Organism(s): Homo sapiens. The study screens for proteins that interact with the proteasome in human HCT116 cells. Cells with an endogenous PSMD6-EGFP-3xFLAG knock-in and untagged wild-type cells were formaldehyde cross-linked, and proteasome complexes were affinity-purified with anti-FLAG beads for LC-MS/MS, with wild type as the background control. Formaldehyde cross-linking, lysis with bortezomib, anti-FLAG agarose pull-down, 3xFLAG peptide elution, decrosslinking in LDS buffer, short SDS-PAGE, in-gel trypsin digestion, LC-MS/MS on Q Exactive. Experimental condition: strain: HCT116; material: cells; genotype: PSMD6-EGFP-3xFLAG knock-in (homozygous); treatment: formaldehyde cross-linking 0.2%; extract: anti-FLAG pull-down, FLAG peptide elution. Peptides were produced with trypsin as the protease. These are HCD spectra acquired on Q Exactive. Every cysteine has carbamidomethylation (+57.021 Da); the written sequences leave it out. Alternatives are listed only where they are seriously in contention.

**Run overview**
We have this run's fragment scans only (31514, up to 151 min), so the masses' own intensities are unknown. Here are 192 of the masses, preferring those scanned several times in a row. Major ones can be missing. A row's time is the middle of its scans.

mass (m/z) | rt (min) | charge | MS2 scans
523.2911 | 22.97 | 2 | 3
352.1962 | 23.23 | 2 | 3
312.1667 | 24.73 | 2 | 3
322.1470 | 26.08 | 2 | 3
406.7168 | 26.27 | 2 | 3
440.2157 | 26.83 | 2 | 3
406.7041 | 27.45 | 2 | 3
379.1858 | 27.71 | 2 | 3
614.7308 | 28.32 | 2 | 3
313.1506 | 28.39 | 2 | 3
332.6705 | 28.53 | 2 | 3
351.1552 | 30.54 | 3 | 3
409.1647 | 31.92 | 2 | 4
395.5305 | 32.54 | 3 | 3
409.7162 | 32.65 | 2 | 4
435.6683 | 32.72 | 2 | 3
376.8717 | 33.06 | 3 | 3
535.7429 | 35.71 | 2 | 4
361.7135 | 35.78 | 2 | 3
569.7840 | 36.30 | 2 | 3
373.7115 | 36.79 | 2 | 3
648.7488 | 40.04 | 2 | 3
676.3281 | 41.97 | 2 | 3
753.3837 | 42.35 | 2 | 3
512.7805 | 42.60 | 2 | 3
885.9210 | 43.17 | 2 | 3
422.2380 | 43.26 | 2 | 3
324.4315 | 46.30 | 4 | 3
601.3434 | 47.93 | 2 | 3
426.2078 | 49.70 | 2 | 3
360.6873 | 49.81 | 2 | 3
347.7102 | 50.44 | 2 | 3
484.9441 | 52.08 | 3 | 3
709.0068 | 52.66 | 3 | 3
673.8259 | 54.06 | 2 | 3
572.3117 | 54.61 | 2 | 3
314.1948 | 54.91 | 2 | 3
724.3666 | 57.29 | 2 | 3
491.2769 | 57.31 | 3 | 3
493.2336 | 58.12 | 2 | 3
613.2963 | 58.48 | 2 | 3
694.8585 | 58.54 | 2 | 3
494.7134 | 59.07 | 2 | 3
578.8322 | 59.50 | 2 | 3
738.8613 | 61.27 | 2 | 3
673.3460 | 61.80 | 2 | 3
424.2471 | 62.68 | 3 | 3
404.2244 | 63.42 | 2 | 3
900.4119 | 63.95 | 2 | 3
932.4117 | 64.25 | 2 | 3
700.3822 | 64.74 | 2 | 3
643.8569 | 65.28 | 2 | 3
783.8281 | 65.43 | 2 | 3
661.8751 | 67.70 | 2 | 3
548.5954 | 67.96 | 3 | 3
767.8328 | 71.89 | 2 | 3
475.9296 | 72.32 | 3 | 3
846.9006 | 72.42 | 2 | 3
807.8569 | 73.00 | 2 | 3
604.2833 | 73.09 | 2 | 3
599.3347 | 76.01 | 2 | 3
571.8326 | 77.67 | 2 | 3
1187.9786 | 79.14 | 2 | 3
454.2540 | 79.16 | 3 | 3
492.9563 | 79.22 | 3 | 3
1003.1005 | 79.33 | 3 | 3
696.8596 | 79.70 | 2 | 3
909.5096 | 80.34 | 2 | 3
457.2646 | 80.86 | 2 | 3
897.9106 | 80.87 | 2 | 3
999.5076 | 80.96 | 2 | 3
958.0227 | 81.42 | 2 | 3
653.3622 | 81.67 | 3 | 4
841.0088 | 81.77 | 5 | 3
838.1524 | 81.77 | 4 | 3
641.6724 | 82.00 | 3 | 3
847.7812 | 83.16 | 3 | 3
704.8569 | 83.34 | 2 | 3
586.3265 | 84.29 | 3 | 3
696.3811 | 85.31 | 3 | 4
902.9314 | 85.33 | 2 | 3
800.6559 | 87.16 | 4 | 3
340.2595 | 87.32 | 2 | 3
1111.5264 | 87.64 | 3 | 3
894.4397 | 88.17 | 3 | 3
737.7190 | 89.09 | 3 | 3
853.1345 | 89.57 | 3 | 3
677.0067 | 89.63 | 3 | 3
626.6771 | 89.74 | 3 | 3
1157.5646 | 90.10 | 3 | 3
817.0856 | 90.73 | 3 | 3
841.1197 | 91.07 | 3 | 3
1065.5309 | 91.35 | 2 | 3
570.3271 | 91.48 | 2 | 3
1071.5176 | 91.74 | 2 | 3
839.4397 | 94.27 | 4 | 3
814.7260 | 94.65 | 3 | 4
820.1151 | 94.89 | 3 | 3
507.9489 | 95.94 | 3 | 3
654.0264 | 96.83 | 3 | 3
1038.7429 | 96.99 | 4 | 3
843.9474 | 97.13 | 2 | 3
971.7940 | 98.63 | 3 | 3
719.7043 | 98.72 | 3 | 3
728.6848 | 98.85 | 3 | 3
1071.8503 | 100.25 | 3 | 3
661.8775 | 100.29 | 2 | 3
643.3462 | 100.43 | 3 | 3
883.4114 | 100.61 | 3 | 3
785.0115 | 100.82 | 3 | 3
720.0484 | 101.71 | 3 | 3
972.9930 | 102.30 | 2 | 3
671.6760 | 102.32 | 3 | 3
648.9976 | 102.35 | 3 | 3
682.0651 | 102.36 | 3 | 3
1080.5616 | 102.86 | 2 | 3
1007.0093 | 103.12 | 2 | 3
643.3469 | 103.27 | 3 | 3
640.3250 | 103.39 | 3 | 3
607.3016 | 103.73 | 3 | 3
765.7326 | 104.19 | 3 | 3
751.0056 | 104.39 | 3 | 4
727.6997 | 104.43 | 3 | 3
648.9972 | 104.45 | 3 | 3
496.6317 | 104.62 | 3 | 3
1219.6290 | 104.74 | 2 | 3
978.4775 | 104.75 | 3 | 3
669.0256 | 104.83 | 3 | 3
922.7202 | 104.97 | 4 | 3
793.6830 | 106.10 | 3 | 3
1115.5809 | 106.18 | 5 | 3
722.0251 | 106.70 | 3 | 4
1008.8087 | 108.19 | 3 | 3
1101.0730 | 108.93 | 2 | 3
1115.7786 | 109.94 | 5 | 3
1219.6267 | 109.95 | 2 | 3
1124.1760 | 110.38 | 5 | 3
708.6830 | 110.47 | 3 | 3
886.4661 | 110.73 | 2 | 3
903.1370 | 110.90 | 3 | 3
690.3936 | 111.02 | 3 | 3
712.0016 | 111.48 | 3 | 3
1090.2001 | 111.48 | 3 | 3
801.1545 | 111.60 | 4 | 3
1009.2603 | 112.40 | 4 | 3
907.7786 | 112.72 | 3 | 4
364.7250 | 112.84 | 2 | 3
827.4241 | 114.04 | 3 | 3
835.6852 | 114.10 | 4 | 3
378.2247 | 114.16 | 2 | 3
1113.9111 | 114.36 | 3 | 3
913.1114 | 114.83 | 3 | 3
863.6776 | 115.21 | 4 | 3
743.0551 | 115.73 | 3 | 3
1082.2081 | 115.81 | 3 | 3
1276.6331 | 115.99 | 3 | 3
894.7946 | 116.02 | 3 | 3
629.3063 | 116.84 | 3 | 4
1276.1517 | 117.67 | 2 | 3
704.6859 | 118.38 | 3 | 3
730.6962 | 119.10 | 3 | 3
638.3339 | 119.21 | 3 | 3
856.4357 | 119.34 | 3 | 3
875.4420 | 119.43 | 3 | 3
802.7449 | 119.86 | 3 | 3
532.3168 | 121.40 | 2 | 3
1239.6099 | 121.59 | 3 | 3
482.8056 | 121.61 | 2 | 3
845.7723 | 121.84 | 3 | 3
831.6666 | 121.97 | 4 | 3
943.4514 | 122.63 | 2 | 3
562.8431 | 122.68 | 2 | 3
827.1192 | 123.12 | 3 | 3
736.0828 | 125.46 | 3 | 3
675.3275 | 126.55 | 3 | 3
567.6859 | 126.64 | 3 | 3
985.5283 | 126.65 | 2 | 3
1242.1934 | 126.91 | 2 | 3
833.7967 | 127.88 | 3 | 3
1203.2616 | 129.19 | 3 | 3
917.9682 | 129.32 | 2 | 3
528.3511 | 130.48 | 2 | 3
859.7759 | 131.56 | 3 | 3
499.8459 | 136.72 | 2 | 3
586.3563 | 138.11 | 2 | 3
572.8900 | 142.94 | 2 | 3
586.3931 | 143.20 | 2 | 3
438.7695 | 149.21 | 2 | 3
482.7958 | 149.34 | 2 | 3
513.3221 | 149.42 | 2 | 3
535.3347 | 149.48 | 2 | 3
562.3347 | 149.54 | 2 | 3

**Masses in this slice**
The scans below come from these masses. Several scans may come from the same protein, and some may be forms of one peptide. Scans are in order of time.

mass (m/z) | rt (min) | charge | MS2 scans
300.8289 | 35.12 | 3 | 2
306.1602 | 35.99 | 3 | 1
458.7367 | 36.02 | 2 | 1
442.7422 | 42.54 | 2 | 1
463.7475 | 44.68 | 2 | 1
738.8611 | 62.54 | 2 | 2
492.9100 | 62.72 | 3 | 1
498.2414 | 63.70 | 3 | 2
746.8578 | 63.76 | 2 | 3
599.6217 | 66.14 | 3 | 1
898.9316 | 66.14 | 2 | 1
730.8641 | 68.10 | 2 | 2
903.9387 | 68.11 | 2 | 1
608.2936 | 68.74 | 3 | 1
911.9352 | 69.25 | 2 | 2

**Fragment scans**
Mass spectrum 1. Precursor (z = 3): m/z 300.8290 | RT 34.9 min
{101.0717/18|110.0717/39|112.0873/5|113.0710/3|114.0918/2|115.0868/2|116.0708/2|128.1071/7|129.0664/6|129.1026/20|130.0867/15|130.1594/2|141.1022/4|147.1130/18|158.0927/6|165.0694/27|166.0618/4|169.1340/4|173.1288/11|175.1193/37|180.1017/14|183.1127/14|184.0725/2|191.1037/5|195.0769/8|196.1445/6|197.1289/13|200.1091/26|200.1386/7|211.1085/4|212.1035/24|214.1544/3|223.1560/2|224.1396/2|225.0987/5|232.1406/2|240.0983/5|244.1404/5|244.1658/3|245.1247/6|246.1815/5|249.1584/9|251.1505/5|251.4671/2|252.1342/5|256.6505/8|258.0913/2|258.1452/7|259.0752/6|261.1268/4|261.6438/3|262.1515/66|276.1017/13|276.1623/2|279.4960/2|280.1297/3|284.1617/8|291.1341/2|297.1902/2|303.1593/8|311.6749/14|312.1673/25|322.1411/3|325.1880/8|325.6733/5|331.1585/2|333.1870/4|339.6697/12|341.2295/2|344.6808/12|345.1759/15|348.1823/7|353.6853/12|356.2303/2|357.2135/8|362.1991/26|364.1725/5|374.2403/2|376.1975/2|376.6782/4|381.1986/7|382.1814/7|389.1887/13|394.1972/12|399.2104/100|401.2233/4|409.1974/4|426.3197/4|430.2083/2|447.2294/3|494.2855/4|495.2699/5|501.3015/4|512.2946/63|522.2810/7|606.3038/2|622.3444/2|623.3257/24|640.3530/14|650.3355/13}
Putative IDs:
* IM[Oxidation]QIHSR (confidence 99%)
Source protein: 26S proteasome regulatory subunit 6A (PSMC3, P17980)
Assigned peaks:
399.2104	y3
262.1515	y2
512.2946	y4
110.0717	imm(H)
175.1193	y1
362.1991	y6-CH4SO²⁺
200.1091	y3²⁺
312.1673	y5-NH3²⁺
623.3257	y5-NH3
101.0717	imm(Q)
311.6749	y5-H2O²⁺
640.3530	y5
197.1289	b2-CH4SO
276.1017	int. M[Oxidation]Q
389.1887	b3
394.1972	y6²⁺
325.1880	b3-CH4SO
256.6505	y4²⁺
381.1986	y3-H2O
382.1814	y3-NH3
245.1247	y2-NH3
158.0927	y1-NH3
112.0873	imm(R-NH3)
244.1404	y2-H2O
495.2699	y4-NH3
191.1037	y3-H2O²⁺
251.1505	int. IH
225.0987	int. HS
494.2855	y4-H2O
261.1268	b2
279.4960	prec-CH4SO³⁺
622.3444	y5-H2O
223.1560	int. IH-CO

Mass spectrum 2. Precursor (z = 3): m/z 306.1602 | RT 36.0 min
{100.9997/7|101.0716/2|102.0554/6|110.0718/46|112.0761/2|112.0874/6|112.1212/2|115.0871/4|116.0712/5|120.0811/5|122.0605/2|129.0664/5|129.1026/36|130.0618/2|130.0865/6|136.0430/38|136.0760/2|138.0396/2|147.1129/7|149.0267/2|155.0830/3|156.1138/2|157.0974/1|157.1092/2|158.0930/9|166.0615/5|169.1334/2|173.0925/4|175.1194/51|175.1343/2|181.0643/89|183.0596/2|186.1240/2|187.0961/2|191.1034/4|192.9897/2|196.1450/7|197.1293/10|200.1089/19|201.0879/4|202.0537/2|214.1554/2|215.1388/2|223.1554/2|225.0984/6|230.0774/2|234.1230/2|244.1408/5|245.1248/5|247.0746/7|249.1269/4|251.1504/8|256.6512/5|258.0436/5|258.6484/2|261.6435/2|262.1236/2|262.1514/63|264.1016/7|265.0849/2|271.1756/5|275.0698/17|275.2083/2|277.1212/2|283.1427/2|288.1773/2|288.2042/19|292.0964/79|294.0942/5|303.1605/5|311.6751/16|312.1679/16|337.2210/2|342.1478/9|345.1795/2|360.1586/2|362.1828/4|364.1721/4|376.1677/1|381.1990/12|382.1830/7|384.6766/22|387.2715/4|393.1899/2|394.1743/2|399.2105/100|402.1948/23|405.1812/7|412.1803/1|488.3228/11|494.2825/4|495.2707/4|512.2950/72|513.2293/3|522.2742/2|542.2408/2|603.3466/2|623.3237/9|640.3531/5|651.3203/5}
Relative to scan 1, the neutral mass is about 15.99 Da heavier. Recurring here: that scan's y1, y2, y3, y3²⁺, y4, y4²⁺ and y5. Moved by the same mass, divided by the ion's charge: scan 1's b2 to 277.1212, b3 to 405.1812, y6²⁺ to 402.1948.
Putative IDs:
* IM[Dioxidation]QIHSR (confidence 90%)
Source protein: 26S proteasome regulatory subunit 6A (PSMC3, P17980)
Assigned peaks:
399.2105	y3
292.0964	int. M[Dioxidation]Q
512.2950	y4
262.1514	y2
175.1194	y1
110.0718	imm(H)
402.1948	y6²⁺
200.1089	y3²⁺
311.6751	y5-H2O²⁺
312.1679	y5-NH3²⁺
381.1990	y3-H2O
623.3237	y5-NH3
158.0930	y1-NH3
251.1504	int. IH
382.1830	y3-NH3
405.1812	b3
264.1016	int. M[Dioxidation]Q-CO
112.0874	imm(R-NH3)
225.0984	int. HS
245.1248	y2-NH3
256.6512	y4²⁺
640.3531	y5
244.1408	y2-H2O
494.2825	y4-H2O
495.2707	y4-NH3
191.1034	y3-H2O²⁺
249.1269	a2
277.1212	b2
393.1899	y6-H2O²⁺
157.1092	y1-H2O
542.2408	int. M[Dioxidation]QIH
223.1554	int. IH-CO
101.0716	imm(Q)

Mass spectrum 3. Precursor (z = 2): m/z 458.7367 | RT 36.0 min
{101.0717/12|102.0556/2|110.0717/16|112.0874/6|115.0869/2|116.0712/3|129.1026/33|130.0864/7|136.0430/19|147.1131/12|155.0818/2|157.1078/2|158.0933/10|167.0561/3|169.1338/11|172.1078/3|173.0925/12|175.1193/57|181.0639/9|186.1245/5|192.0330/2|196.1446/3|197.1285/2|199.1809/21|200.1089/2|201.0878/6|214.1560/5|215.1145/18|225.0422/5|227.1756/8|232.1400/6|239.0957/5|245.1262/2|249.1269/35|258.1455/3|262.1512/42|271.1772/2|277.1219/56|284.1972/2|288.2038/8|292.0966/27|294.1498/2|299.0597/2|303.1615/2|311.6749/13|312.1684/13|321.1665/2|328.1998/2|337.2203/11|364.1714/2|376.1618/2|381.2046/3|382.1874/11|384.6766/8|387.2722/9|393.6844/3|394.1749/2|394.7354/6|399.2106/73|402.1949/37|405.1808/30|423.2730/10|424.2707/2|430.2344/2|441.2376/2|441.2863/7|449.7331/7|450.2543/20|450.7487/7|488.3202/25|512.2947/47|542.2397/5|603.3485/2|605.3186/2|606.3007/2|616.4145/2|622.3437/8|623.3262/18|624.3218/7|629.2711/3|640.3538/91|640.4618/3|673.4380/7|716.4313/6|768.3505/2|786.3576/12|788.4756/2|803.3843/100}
Same neutral mass as scan 2, in a different charge state and at about the same time. Shared peaks include that scan's b2, b3, y1, y2, y3, y4, y5 and y6²⁺.
Putative IDs:
* IM[Dioxidation]QIHSR (confidence 90%)
Source protein: 26S proteasome regulatory subunit 6A (PSMC3, P17980)
Assigned peaks:
803.3843	y6
640.3538	y5
399.2106	y3
175.1193	y1
277.1219	b2
512.2947	y4
262.1512	y2
402.1949	y6²⁺
249.1269	a2
405.1808	b3
292.0966	int. M[Dioxidation]Q
623.3262	y5-NH3
110.0717	imm(H)
312.1684	y5-NH3²⁺
311.6749	y5-H2O²⁺
101.0717	imm(Q)
786.3576	y6-NH3
382.1874	y3-NH3
158.0933	y1-NH3
622.3437	y5-H2O
449.7331	prec-H2O²⁺
112.0874	imm(R-NH3)
542.2397	int. M[Dioxidation]QIH
393.6844	y6-NH3²⁺
157.1078	y1-H2O
245.1262	y2-NH3

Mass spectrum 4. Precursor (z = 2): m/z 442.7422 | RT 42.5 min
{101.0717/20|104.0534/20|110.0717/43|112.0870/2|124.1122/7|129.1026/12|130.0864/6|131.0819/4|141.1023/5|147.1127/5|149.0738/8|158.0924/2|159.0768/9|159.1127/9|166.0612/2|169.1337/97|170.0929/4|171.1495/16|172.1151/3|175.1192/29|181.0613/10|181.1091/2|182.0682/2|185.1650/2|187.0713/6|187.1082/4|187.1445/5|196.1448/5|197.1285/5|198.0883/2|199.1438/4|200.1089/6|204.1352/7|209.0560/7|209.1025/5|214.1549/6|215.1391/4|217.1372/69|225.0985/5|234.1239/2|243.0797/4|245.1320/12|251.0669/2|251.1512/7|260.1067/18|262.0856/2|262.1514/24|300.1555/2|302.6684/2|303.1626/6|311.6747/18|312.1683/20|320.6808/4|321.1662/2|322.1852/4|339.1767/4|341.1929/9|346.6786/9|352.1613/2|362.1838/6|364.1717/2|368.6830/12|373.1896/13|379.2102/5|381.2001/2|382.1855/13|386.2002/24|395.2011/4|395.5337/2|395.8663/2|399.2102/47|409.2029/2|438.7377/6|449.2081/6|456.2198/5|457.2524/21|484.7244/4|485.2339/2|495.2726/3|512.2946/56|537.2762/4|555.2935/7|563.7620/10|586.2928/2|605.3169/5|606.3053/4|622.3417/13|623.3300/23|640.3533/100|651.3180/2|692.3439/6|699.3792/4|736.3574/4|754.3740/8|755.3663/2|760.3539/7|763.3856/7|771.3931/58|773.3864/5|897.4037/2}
Against scan 1, the neutral mass is about 16.00 Da lighter. Shared peaks include that scan's y1, y2, y3, y4 and y5. Moved by the same mass, divided by the ion's charge: scan 1's b2 to 245.1320, b3 to 373.1896, y6²⁺ to 386.2002.
Putative IDs:
* IMQIHSR (confidence 99%)
Source protein: 26S proteasome regulatory subunit 6A (PSMC3, P17980)
Assigned peaks:
640.3533	y5
217.1372	a2
771.3931	y6
512.2946	y4
399.2102	y3
110.0717	imm(H)
175.1192	y1
262.1514	y2
386.2002	y6²⁺
623.3300	b5
104.0534	imm(M)
312.1683	b5²⁺
101.0717	imm(Q)
260.1067	int. MQ
311.6747	y5-H2O²⁺
373.1896	b3
622.3417	y5-H2O
382.1855	y3-NH3
245.1320	b2
346.6786	b6-H2O²⁺
754.3740	y6-NH3
251.1512	int. IH
303.1626	b5-H2O²⁺
225.0985	int. HS
379.2102	int. QIH
320.6808	y5²⁺
606.3053	b5-NH3
495.2726	y4-NH3
381.2001	y3-H2O
158.0924	y1-NH3
112.0870	imm(R-NH3)

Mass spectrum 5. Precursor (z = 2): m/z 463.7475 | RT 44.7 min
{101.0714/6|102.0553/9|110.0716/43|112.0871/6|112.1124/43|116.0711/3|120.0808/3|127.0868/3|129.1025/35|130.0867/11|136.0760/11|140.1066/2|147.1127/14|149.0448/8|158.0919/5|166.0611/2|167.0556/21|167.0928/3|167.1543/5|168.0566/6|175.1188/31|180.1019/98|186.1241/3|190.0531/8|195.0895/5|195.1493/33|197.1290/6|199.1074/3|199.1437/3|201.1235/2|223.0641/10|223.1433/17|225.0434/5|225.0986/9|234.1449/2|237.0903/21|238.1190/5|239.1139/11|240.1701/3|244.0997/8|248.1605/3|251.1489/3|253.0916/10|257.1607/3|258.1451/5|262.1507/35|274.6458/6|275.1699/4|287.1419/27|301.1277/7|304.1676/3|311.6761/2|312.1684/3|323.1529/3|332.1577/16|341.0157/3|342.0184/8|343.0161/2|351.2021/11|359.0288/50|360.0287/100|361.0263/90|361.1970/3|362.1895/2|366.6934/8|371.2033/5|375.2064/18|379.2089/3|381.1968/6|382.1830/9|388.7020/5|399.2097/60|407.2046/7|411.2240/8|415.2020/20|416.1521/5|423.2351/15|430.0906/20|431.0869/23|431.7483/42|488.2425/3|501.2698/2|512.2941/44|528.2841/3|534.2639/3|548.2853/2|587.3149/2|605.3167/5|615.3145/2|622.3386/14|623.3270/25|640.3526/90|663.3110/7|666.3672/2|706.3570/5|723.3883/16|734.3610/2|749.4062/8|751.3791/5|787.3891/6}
Compared with scan 1, the neutral mass is about 26.02 Da heavier. Shared peaks include that scan's y1, y2, y3, y4 and y5. Moved by the same mass: that scan's b2 to 287.1419, b3 to 415.2020.
Putative IDs:
* [Delta:H(2)C(2)]-IM[Oxidation]QIHSR (confidence 90%)
Source protein: 26S proteasome regulatory subunit 6A (PSMC3, P17980)
Assigned peaks:
640.3526	y5
399.2097	y3
512.2941	y4
112.1124	a1
110.0716	imm(H)
431.7483	prec-CH4SO²⁺
262.1507	y2
175.1188	y1
287.1419	b2
623.3270	y5-NH3
415.2020	b3
223.1433	b2-CH4SO
723.3883	y6-CH4SO
622.3386	y5-H2O
351.2021	b3-CH4SO
382.1830	y3-NH3
101.0714	imm(Q)
787.3891	y6
112.0871	imm(R-NH3)
381.1968	y3-H2O
158.0919	y1-NH3
528.2841	b4
312.1684	y5-NH3²⁺
379.2089	int. QIH
734.3610	b6-H2O
140.1066	b1
311.6761	y5-H2O²⁺

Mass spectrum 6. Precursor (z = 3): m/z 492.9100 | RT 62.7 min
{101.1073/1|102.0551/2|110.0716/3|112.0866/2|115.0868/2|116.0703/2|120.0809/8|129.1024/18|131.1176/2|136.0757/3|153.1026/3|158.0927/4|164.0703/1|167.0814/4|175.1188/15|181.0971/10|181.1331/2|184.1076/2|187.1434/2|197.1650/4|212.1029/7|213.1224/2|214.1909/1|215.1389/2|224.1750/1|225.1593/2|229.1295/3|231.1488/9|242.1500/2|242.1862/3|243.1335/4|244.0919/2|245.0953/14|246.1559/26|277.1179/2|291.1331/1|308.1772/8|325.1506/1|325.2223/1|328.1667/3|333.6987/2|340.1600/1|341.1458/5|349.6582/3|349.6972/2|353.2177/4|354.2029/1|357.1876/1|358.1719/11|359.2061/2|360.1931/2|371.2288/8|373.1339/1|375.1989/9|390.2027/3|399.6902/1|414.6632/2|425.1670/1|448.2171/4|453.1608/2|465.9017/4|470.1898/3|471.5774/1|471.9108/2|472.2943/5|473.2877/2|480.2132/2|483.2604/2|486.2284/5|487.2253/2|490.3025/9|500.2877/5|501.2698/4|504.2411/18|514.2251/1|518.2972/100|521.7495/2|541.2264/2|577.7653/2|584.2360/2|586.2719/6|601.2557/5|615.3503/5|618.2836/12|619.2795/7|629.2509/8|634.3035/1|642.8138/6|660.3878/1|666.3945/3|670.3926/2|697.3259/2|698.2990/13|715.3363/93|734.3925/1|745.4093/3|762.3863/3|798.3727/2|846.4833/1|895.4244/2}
Putative IDs:
* KIEFPM[Oxidation]PNEEAR (confidence 99%)
Source protein: 26S proteasome regulatory subunit 6A (PSMC3, P17980)
Assigned peaks:
518.2972	b4
715.3363	y6
246.1559	y2
504.2411	y4
175.1188	y1
245.0953	int. PM[Oxidation]
618.2836	y5
358.1719	y6²⁺
375.1989	y3
490.3025	a4
120.0809	imm(F)
308.1772	b5²⁺
371.2288	b3
212.1029	int. PN
601.2557	y5-NH3
615.3503	b5
486.2284	y4-H2O
341.1458	int. PNE
500.2877	b4-H2O
501.2698	b4-NH3
158.0927	y1-NH3
243.1335	int. IE
353.2177	b3-H2O
448.2171	y8-CH4SO²⁺
762.3863	b6
229.1295	y2-NH3
349.6582	y6-NH3²⁺
390.2027	int. IEF
470.1898	int. PNEE
242.1862	b2
184.1076	int. PN-CO
215.1389	int. IE-CO
225.1593	b2-NH3
697.3259	y6-H2O
277.1179	int. EF
895.4244	y8-CH4SO
244.0919	int. NE
480.2132	y8²⁺
102.0551	imm(E)
541.2264	int. PNEEA
471.9108	prec-CH4SO³⁺+i
798.3727	y7-CH4SO
112.0866	imm(R-NH3)
471.5774	prec-CH4SO³⁺
214.1909	a2
101.1073	a1
373.1339	int. NEE
224.1750	b2-H2O
357.1876	y3-H2O
734.3925	a6
354.2029	b3-NH3

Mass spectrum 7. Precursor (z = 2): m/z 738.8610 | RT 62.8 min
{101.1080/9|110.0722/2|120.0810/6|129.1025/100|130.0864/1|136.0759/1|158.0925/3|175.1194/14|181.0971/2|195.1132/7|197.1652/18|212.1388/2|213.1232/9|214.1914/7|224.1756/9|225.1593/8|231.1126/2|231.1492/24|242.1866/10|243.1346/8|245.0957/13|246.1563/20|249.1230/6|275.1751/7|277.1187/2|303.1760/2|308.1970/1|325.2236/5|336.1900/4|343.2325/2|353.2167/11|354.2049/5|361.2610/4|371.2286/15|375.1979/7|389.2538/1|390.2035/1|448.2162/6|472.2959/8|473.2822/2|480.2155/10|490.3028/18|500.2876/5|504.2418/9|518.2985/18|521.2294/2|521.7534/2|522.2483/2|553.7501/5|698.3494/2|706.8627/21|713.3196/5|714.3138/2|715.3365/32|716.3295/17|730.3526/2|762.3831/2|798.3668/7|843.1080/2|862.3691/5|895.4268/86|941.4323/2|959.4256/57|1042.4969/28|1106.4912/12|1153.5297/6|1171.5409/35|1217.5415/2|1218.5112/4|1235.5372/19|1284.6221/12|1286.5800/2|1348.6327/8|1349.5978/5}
Same neutral mass as scan 6, in a different charge state and at about the same time. Recurring here: scan 6's b4, b6, y1, y2, y3, y4, y6 and y8²⁺.
Putative IDs:
* KIEFPM[Oxidation]PNEEAR (confidence 99%)
Source protein: 26S proteasome regulatory subunit 6A (PSMC3, P17980)
Assigned peaks:
895.4268	y8-CH4SO
959.4256	y8
1171.5409	y10-CH4SO
715.3365	y6
1042.4969	y9-CH4SO
706.8627	prec-CH4SO²⁺
246.1563	y2
1235.5372	y10
490.3028	a4
518.2985	b4
371.2286	b3
175.1194	y1
1106.4912	y9
1284.6221	y11-CH4SO
353.2167	b3-H2O
480.2155	y8²⁺
242.1866	b2
224.1756	b2-H2O
101.1080	a1
504.2418	y4
225.1593	b2-NH3
1348.6327	y11
375.1979	y3
214.1914	a2
448.2162	y8-CH4SO²⁺
120.0810	imm(F)
553.7501	y9²⁺
354.2049	b3-NH3
500.2876	b4-H2O
862.3691	y7
1218.5112	y10-NH3
158.0925	y1-NH3
730.3526	prec-NH3²⁺
521.7534	y9-CH4SO²⁺
762.3831	b6
343.2325	a3
390.2035	int. IEF

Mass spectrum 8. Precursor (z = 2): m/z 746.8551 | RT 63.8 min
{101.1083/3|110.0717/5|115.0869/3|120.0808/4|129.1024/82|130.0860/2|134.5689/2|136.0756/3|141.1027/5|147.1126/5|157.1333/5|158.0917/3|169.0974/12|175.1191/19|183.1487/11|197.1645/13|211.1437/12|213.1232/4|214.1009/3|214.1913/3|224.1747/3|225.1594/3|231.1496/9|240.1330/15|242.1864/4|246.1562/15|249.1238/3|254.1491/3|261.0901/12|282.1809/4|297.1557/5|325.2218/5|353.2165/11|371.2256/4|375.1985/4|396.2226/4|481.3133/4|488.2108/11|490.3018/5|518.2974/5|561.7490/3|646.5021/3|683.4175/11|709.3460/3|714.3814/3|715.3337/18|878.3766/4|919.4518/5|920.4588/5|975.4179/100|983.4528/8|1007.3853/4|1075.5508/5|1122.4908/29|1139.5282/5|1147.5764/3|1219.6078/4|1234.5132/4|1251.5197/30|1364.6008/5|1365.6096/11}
Relative to scan 6, the neutral mass is about 15.99 Da heavier. Shared peaks include that scan's b2, b3, b4, y1, y2, y3 and y6. Shifted by that mass, divided by the ion's charge: scan 6's y8²⁺ to 488.2108.
Putative IDs:
* KIEFPM[Dioxidation]PNEEAR (confidence 90%)
Source protein: 26S proteasome regulatory subunit 6A (PSMC3, P17980)
Assigned peaks:
975.4179	y8
1251.5197	y10
1122.4908	y9
175.1191	y1
715.3337	y6
246.1562	y2
261.0901	int. PM[Dioxidation]
488.2108	y8²⁺
353.2165	b3-H2O
490.3018	a4
1364.6008	y11
518.2974	b4
242.1864	b2
375.1985	y3
120.0808	imm(F)
371.2256	b3
1234.5132	y10-NH3
878.3766	y7
158.0917	y1-NH3
101.1083	a1
561.7490	y9²⁺
214.1913	a2
225.1594	b2-NH3
224.1747	b2-H2O

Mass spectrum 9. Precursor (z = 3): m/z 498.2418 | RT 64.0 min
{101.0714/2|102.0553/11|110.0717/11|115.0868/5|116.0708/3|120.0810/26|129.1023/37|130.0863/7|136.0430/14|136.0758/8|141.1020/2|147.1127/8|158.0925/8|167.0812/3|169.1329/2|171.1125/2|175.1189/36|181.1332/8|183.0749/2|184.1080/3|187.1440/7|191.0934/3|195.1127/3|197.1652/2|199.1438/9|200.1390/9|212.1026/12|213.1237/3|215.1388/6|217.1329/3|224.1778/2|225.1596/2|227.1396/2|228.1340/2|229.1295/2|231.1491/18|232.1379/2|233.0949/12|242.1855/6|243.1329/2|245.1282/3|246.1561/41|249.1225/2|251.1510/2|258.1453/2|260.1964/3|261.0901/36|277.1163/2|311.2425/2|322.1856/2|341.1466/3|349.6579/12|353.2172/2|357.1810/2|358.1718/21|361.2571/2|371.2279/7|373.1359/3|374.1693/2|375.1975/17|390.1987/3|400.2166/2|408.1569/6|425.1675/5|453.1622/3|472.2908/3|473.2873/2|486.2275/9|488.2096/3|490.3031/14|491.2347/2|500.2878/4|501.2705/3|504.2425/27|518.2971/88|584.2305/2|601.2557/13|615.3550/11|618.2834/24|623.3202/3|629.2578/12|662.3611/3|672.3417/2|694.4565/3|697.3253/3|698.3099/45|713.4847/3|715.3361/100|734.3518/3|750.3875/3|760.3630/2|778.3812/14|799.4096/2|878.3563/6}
Same neutral mass as scan 8, in a different charge state and at about the same time. The peaks in common include that scan's b3, b4, y1, y2, y3, y6, y7 and y8²⁺.
Putative IDs:
* KIEFPM[Dioxidation]PNEEAR (confidence 90%)
Source protein: 26S proteasome regulatory subunit 6A (PSMC3, P17980)
Assigned peaks:
715.3361	y6
518.2971	b4
698.3099	y6-NH3
246.1561	y2
175.1189	y1
261.0901	int. PM[Dioxidation]
504.2425	y4
120.0810	imm(F)
618.2834	y5
358.1718	y6²⁺
375.1975	y3
490.3031	a4
778.3812	b6
601.2557	y5-NH3
233.0949	int. PM[Dioxidation]-CO
212.1026	int. PN
349.6579	y6-NH3²⁺
102.0553	imm(E)
615.3550	b5
486.2275	y4-H2O
158.0925	y1-NH3
371.2279	b3
878.3563	y7
242.1855	b2
215.1388	int. IE-CO
408.1569	int. FPM[Dioxidation]
500.2878	b4-H2O
245.1282	int. FP
390.1987	int. IEF
184.1080	int. PN-CO
697.3253	y6-H2O
488.2096	y8²⁺
373.1359	int. NEE
341.1466	int. PNE
750.3875	a6
501.2705	b4-NH3
217.1329	int. FP-CO
353.2172	b3-H2O
760.3630	b6-H2O
374.1693	int. EFP
277.1163	int. EF
229.1295	y2-NH3
225.1596	b2-NH3
243.1329	int. IE
249.1225	int. EF-CO
224.1778	b2-H2O

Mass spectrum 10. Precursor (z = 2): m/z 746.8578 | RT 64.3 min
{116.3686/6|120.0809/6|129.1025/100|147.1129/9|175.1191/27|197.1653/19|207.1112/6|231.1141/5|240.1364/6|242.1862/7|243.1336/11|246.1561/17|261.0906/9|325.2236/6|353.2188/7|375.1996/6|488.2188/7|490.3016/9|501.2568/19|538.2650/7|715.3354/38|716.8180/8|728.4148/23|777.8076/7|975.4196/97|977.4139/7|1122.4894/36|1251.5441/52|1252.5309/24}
Same neutral mass as scan 9, in a different charge state and at about the same time. Recurring here: scan 9's b2, y1, y2, y3, y6 and y8²⁺.
Putative IDs:
* KIEFPM[Dioxidation]PNEEAR (confidence 85%)
Source protein: 26S proteasome regulatory subunit 6A (PSMC3, P17980)
Assigned peaks:
975.4196	y8
715.3354	y6
1122.4894	y9
175.1191	y1
246.1561	y2
243.1336	int. IE
261.0906	int. PM[Dioxidation]
242.1862	b2
488.2188	y8²⁺
353.2188	b3-H2O
375.1996	y3
120.0809	imm(F)

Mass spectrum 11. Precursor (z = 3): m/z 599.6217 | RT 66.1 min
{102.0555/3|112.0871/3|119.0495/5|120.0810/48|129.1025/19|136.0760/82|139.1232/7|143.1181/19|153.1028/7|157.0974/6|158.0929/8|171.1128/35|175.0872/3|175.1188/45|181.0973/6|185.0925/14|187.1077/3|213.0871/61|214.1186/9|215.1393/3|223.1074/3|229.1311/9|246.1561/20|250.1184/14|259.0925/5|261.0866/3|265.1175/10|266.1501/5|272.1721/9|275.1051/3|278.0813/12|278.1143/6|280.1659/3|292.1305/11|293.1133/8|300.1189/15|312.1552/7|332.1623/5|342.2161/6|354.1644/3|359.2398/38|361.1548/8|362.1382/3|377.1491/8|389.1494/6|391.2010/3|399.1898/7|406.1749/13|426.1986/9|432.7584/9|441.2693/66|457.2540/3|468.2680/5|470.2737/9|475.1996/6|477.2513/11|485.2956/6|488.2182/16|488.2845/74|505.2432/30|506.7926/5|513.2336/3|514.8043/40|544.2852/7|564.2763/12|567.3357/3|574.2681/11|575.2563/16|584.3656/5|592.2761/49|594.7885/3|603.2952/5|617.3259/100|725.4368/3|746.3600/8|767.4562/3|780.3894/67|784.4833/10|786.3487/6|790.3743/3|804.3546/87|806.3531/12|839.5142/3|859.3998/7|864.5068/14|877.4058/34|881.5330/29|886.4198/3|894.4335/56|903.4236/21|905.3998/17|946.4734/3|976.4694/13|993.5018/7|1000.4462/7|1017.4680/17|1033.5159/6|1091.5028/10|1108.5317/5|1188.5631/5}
Putative IDs:
* KM[Dioxidation]NVSPDVNYEELAR (confidence 90%)
Source protein: 26S proteasome regulatory subunit 6A (PSMC3, P17980)
Assigned peaks:
617.3259	y5
804.3546	b7
136.0760	imm(Y)
488.2845	y4
780.3894	y6
213.0871	int. PD
894.4335	y7
592.2761	b5
175.1188	y1
359.2398	y3
877.4058	y7-NH3
505.2432	b4
903.4236	b8
246.1561	y2
1017.4680	b9
488.2182	b4-NH3
300.1189	int. SPD
250.1184	int. NY-CO
185.0925	int. SP
406.1749	b3
976.4694	y8-NH3
278.0813	int. M[Dioxidation]N
574.2681	b5-H2O
292.1305	b2
477.2513	a4
265.1175	int. YE-CO
1091.5028	y9-NH3
229.1311	y2-NH3
214.1186	int. NV
470.2737	y4-H2O
426.1986	int. PDVN
158.0929	y1-NH3
377.1491	int. M[Dioxidation]NV
293.1133	int. YE
1000.4462	b9-NH3
993.5018	y8
399.1898	int. VSPD
312.1552	int. PDV
786.3487	b7-H2O
157.0974	int. SP-CO
342.2161	y3-NH3
389.1494	b3-NH3
278.1143	int. NY
603.2952	y10²⁺
1108.5317	y9
259.0925	int. EE
1188.5631	y10-NH3
102.0555	imm(E)
187.1077	int. VS
112.0871	imm(R-NH3)
275.1051	b2-NH3

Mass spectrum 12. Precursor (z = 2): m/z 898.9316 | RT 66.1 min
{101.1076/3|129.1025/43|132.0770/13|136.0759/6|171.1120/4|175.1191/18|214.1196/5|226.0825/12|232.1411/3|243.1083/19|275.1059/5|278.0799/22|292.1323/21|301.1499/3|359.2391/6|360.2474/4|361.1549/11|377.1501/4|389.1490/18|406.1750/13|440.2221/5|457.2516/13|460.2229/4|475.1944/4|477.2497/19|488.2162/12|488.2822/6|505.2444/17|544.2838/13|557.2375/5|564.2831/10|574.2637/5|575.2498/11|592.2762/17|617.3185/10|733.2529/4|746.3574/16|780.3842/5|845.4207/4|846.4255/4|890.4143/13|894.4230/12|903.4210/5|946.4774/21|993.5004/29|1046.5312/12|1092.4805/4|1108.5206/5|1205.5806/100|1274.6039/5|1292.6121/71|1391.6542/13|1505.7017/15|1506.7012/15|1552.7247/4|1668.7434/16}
Same neutral mass as scan 11, at another charge and at about the same time. The peaks in common include that scan's y1, y3, y4, y5, y6, y7, y8 and y9.
Putative IDs:
* KM[Dioxidation]NVSPDVNYEELAR (confidence 90%)
Source protein: 26S proteasome regulatory subunit 6A (PSMC3, P17980)
Assigned peaks:
1205.5806	y10
1292.6121	y11
993.5004	y8
278.0799	int. M[Dioxidation]N
292.1323	b2
477.2497	a4
389.1490	b3-NH3
175.1191	y1
592.2762	b5
505.2444	b4
1668.7434	y14
1506.7012	y13+i
1505.7017	y13
406.1750	b3
1391.6542	y12
890.4143	prec-NH3²⁺
894.4230	y7
488.2162	b4-NH3
575.2498	b5-NH3
564.2831	a5
617.3185	y5
136.0759	imm(Y)
488.2822	y4
359.2391	y3
1274.6039	y11-H2O
780.3842	y6
1108.5206	y9
275.1059	b2-NH3
903.4210	b8
214.1196	int. NV
574.2637	b5-H2O
377.1501	int. M[Dioxidation]NV
301.1499	int. NVS
101.1076	a1

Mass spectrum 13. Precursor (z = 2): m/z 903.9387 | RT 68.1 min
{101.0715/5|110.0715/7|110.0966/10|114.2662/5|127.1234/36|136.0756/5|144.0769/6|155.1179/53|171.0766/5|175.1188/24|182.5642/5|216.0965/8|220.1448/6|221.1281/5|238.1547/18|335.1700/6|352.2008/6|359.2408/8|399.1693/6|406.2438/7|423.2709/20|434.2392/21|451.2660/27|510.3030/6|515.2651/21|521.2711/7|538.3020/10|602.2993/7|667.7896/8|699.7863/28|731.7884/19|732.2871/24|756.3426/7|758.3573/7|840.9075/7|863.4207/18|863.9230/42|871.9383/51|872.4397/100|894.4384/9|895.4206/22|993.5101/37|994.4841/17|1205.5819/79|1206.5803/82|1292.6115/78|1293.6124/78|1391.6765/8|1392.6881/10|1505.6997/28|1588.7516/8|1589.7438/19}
Relative to scan 12, the neutral mass is about 10.01 Da heavier. The peaks in common include scan 12's y1, y3, y7, y8, y10, y11 and y12. Moved by the same mass: scan 12's b4 to 515.2651, b5 to 602.2993.
Putative IDs:
* [Delta:H(2)C(2)]-KM[Oxidation]NVSPDVNYEELAR (confidence 90%)
Source protein: 26S proteasome regulatory subunit 6A (PSMC3, P17980)
Assigned peaks:
872.4397	prec-CH4SO²⁺+i
1206.5803	y10+i
1205.5819	y10
1293.6124	y11+i
1292.6115	y11
155.1179	b1
871.9383	prec-CH4SO²⁺
993.5101	y8
127.1234	a1
451.2660	b4-CH4SO
175.1188	y1
895.4206	prec-NH3²⁺
515.2651	b4
238.1547	b2-CH4SO
1392.6881	y12+i
538.3020	b5-CH4SO
894.4384	y7
359.2408	y3
1588.7516	y14-CH4SO
1391.6765	y12
602.2993	b5
399.1693	b3-NH3
352.2008	b3-CH4SO
136.0756	imm(Y)

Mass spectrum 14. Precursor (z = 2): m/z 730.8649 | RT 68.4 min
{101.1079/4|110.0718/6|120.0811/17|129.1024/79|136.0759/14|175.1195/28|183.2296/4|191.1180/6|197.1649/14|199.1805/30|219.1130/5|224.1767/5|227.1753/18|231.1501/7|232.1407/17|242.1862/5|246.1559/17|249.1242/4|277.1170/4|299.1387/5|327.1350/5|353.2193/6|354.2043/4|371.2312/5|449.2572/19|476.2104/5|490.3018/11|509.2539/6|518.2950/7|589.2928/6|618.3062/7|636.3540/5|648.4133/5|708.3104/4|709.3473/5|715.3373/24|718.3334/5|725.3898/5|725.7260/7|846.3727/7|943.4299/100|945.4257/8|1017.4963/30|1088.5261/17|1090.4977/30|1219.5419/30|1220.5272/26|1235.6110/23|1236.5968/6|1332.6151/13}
Compared with scan 7, this peptide measures about 15.99 Da lighter. The peaks in common include that scan's b2, b3, b4, y1, y2 and y6. Moved by the same mass: scan 7's y7 to 846.3727, y8 to 943.4299, y9 to 1090.4977, y10 to 1219.5419, y11 to 1332.6151.
Putative IDs:
* KIEFPMPNEEAR (confidence 99%)
Source protein: 26S proteasome regulatory subunit 6A (PSMC3, P17980)
Assigned peaks:
943.4299	y8
1219.5419	y10
1090.4977	y9
175.1195	y1
715.3373	y6
120.0811	imm(F)
246.1559	y2
1332.6151	y11
490.3018	a4
518.2950	b4
846.3727	y7
353.2193	b3-H2O
242.1862	b2
224.1767	b2-H2O
371.2312	b3
277.1170	int. EF
354.2043	b3-NH3
249.1242	int. EF-CO
101.1079	a1

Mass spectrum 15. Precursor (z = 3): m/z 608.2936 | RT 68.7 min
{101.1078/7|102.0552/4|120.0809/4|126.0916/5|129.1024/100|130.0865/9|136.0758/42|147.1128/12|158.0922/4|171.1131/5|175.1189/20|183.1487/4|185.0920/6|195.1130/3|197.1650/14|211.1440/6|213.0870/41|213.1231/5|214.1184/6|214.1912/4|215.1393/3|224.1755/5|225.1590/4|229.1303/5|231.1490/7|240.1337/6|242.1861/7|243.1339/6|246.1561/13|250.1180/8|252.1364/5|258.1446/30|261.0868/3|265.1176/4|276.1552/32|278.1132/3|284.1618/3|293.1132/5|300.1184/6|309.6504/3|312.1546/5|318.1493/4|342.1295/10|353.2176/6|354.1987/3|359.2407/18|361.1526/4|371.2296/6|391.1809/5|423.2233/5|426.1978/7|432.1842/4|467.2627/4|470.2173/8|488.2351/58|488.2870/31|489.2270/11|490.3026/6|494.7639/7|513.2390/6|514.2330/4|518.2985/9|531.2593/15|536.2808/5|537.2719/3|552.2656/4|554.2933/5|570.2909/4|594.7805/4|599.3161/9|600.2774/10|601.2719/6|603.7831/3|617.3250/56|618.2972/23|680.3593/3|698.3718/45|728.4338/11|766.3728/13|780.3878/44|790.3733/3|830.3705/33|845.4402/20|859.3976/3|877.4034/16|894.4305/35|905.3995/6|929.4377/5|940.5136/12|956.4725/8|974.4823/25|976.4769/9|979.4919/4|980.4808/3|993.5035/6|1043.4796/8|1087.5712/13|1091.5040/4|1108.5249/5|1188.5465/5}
Against scan 13, the neutral mass is about 16.00 Da heavier. Shared peaks include scan 13's y1, y3, y7 and y8. Shifted by that mass: scan 13's b1 to 171.1131, b4 to 531.2593, b5 to 618.2972.
Putative IDs:
* [Acetyl]-KM[Oxidation]NVSPDVNYEELAR (confidence 85%)
Source protein: 26S proteasome regulatory subunit 6A (PSMC3, P17980)
Assigned peaks:
617.3250	y5
780.3878	y6
136.0758	imm(Y)
894.4305	y7
830.3705	b7
488.2870	y4
618.2972	b5
175.1189	y1
359.2407	y3
877.4034	y7-NH3
531.2593	b4
766.3728	b7-CH4SO
246.1561	y2
600.2774	b5-H2O
976.4769	y8-NH3
599.3161	y5-H2O
1043.4796	b9
426.1978	int. PDVN
101.1078	imm(K)
993.5035	y8
300.1184	int. SPD
601.2719	b5-NH3
1108.5249	y9
1188.5465	b10-H2O
929.4377	b8
171.1131	b1
554.2933	b5-CH4SO
229.1303	y2-NH3
312.1546	int. PDV
361.1526	int. M[Oxidation]NV
514.2330	b4-NH3
102.0552	imm(E)
1091.5040	y9-NH3
318.1493	b2
158.0922	y1-NH3
467.2627	b4-CH4SO
309.6504	b5²⁺
284.1618	int. VSP
603.7831	b10²⁺

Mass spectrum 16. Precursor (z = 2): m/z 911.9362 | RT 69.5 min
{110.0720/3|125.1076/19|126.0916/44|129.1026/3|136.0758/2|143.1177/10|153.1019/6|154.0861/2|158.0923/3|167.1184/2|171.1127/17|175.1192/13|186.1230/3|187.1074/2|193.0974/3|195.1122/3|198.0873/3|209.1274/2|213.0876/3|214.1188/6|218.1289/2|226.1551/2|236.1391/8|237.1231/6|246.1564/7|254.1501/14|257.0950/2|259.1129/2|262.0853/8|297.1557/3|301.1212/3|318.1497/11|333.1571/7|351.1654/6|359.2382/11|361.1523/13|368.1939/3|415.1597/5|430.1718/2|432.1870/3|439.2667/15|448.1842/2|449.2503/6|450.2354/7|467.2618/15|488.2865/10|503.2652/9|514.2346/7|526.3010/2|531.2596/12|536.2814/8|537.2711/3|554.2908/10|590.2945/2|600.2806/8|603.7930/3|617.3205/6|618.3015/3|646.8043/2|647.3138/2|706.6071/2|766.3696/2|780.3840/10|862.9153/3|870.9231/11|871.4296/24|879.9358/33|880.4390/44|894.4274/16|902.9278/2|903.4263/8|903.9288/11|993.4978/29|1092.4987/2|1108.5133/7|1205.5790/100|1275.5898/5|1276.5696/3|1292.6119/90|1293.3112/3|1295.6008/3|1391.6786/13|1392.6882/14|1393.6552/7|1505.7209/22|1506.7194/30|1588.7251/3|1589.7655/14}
Same neutral mass as scan 15, in a different charge state. Recurring here: scan 15's y2, y3, y4, y5, y6, y7, y8 and y9.
Putative IDs:
* [Acetyl]-KM[Oxidation]NVSPDVNYEELAR (confidence 90%)
Source protein: 26S proteasome regulatory subunit 6A (PSMC3, P17980)
Assigned peaks:
1205.5790	y10
1292.6119	y11
880.4390	prec-CH4SO²⁺+i
879.9358	prec-CH4SO²⁺
1506.7194	y13+i
993.4978	y8
1505.7209	y13
171.1127	b1
894.4274	y7
467.2618	b4-CH4SO
254.1501	b2-CH4SO
1392.6882	y12+i
1391.6786	y12
175.1192	y1
361.1523	int. M[Oxidation]NV
531.2596	b4
903.9288	prec-NH3²⁺+i
359.2382	y3
318.1497	b2
143.1177	a1
488.2865	y4
780.3840	y6
554.2908	b5-CH4SO
503.2652	a4
903.4263	prec-NH3²⁺
262.0853	int. M[Oxidation]N
600.2806	b5-H2O
514.2346	b4-NH3
246.1564	y2
1108.5133	y9
617.3205	y5
214.1188	int. NV
415.1597	b3-NH3
1275.5898	y11-NH3
618.3015	b5
301.1212	b2-NH3
368.1939	b3-CH4SO
186.1230	int. NV-CO
432.1870	b3
158.0923	y1-NH3
213.0876	int. PD
448.1842	int. M[Oxidation]NVS
766.3696	b7-CH4SO
902.9278	prec-H2O²⁺
646.8043	y11²⁺
590.2945	a5
136.0758	imm(Y)
187.1074	int. VS

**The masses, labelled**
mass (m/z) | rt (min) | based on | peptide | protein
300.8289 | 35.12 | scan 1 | IM[Oxidation]QIHSR | PSMC3
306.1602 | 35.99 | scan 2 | IM[Dioxidation]QIHSR | PSMC3
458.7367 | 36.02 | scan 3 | IM[Dioxidation]QIHSR | PSMC3
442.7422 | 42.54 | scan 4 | IMQIHSR | PSMC3
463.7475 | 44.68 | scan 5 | [Delta:H(2)C(2)]-IM[Oxidation]QIHSR | PSMC3
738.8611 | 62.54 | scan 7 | KIEFPM[Oxidation]PNEEAR | PSMC3
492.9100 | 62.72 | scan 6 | KIEFPM[Oxidation]PNEEAR | PSMC3
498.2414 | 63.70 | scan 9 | KIEFPM[Dioxidation]PNEEAR | PSMC3
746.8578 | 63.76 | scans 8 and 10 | KIEFPM[Dioxidation]PNEEAR | PSMC3
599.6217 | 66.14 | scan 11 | KM[Dioxidation]NVSPDVNYEELAR | PSMC3
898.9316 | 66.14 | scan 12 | KM[Dioxidation]NVSPDVNYEELAR | PSMC3
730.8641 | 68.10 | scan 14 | KIEFPMPNEEAR | PSMC3
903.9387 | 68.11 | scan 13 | [Delta:H(2)C(2)]-KM[Oxidation]NVSPDVNYEELAR | PSMC3
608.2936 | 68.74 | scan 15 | [Acetyl]-KM[Oxidation]NVSPDVNYEELAR | PSMC3
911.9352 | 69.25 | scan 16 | [Acetyl]-KM[Oxidation]NVSPDVNYEELAR | PSMC3

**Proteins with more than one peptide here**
- Scans 1, 2, 3, 4, 5, 6, 7, 8, 9, 10, 11, 12, 13, 14, 15 and 16: 3 peptides of 26S proteasome regulatory subunit 6A (PSMC3, P17980). These scans cover residues 351-362 and 365-386 of its 439 residues.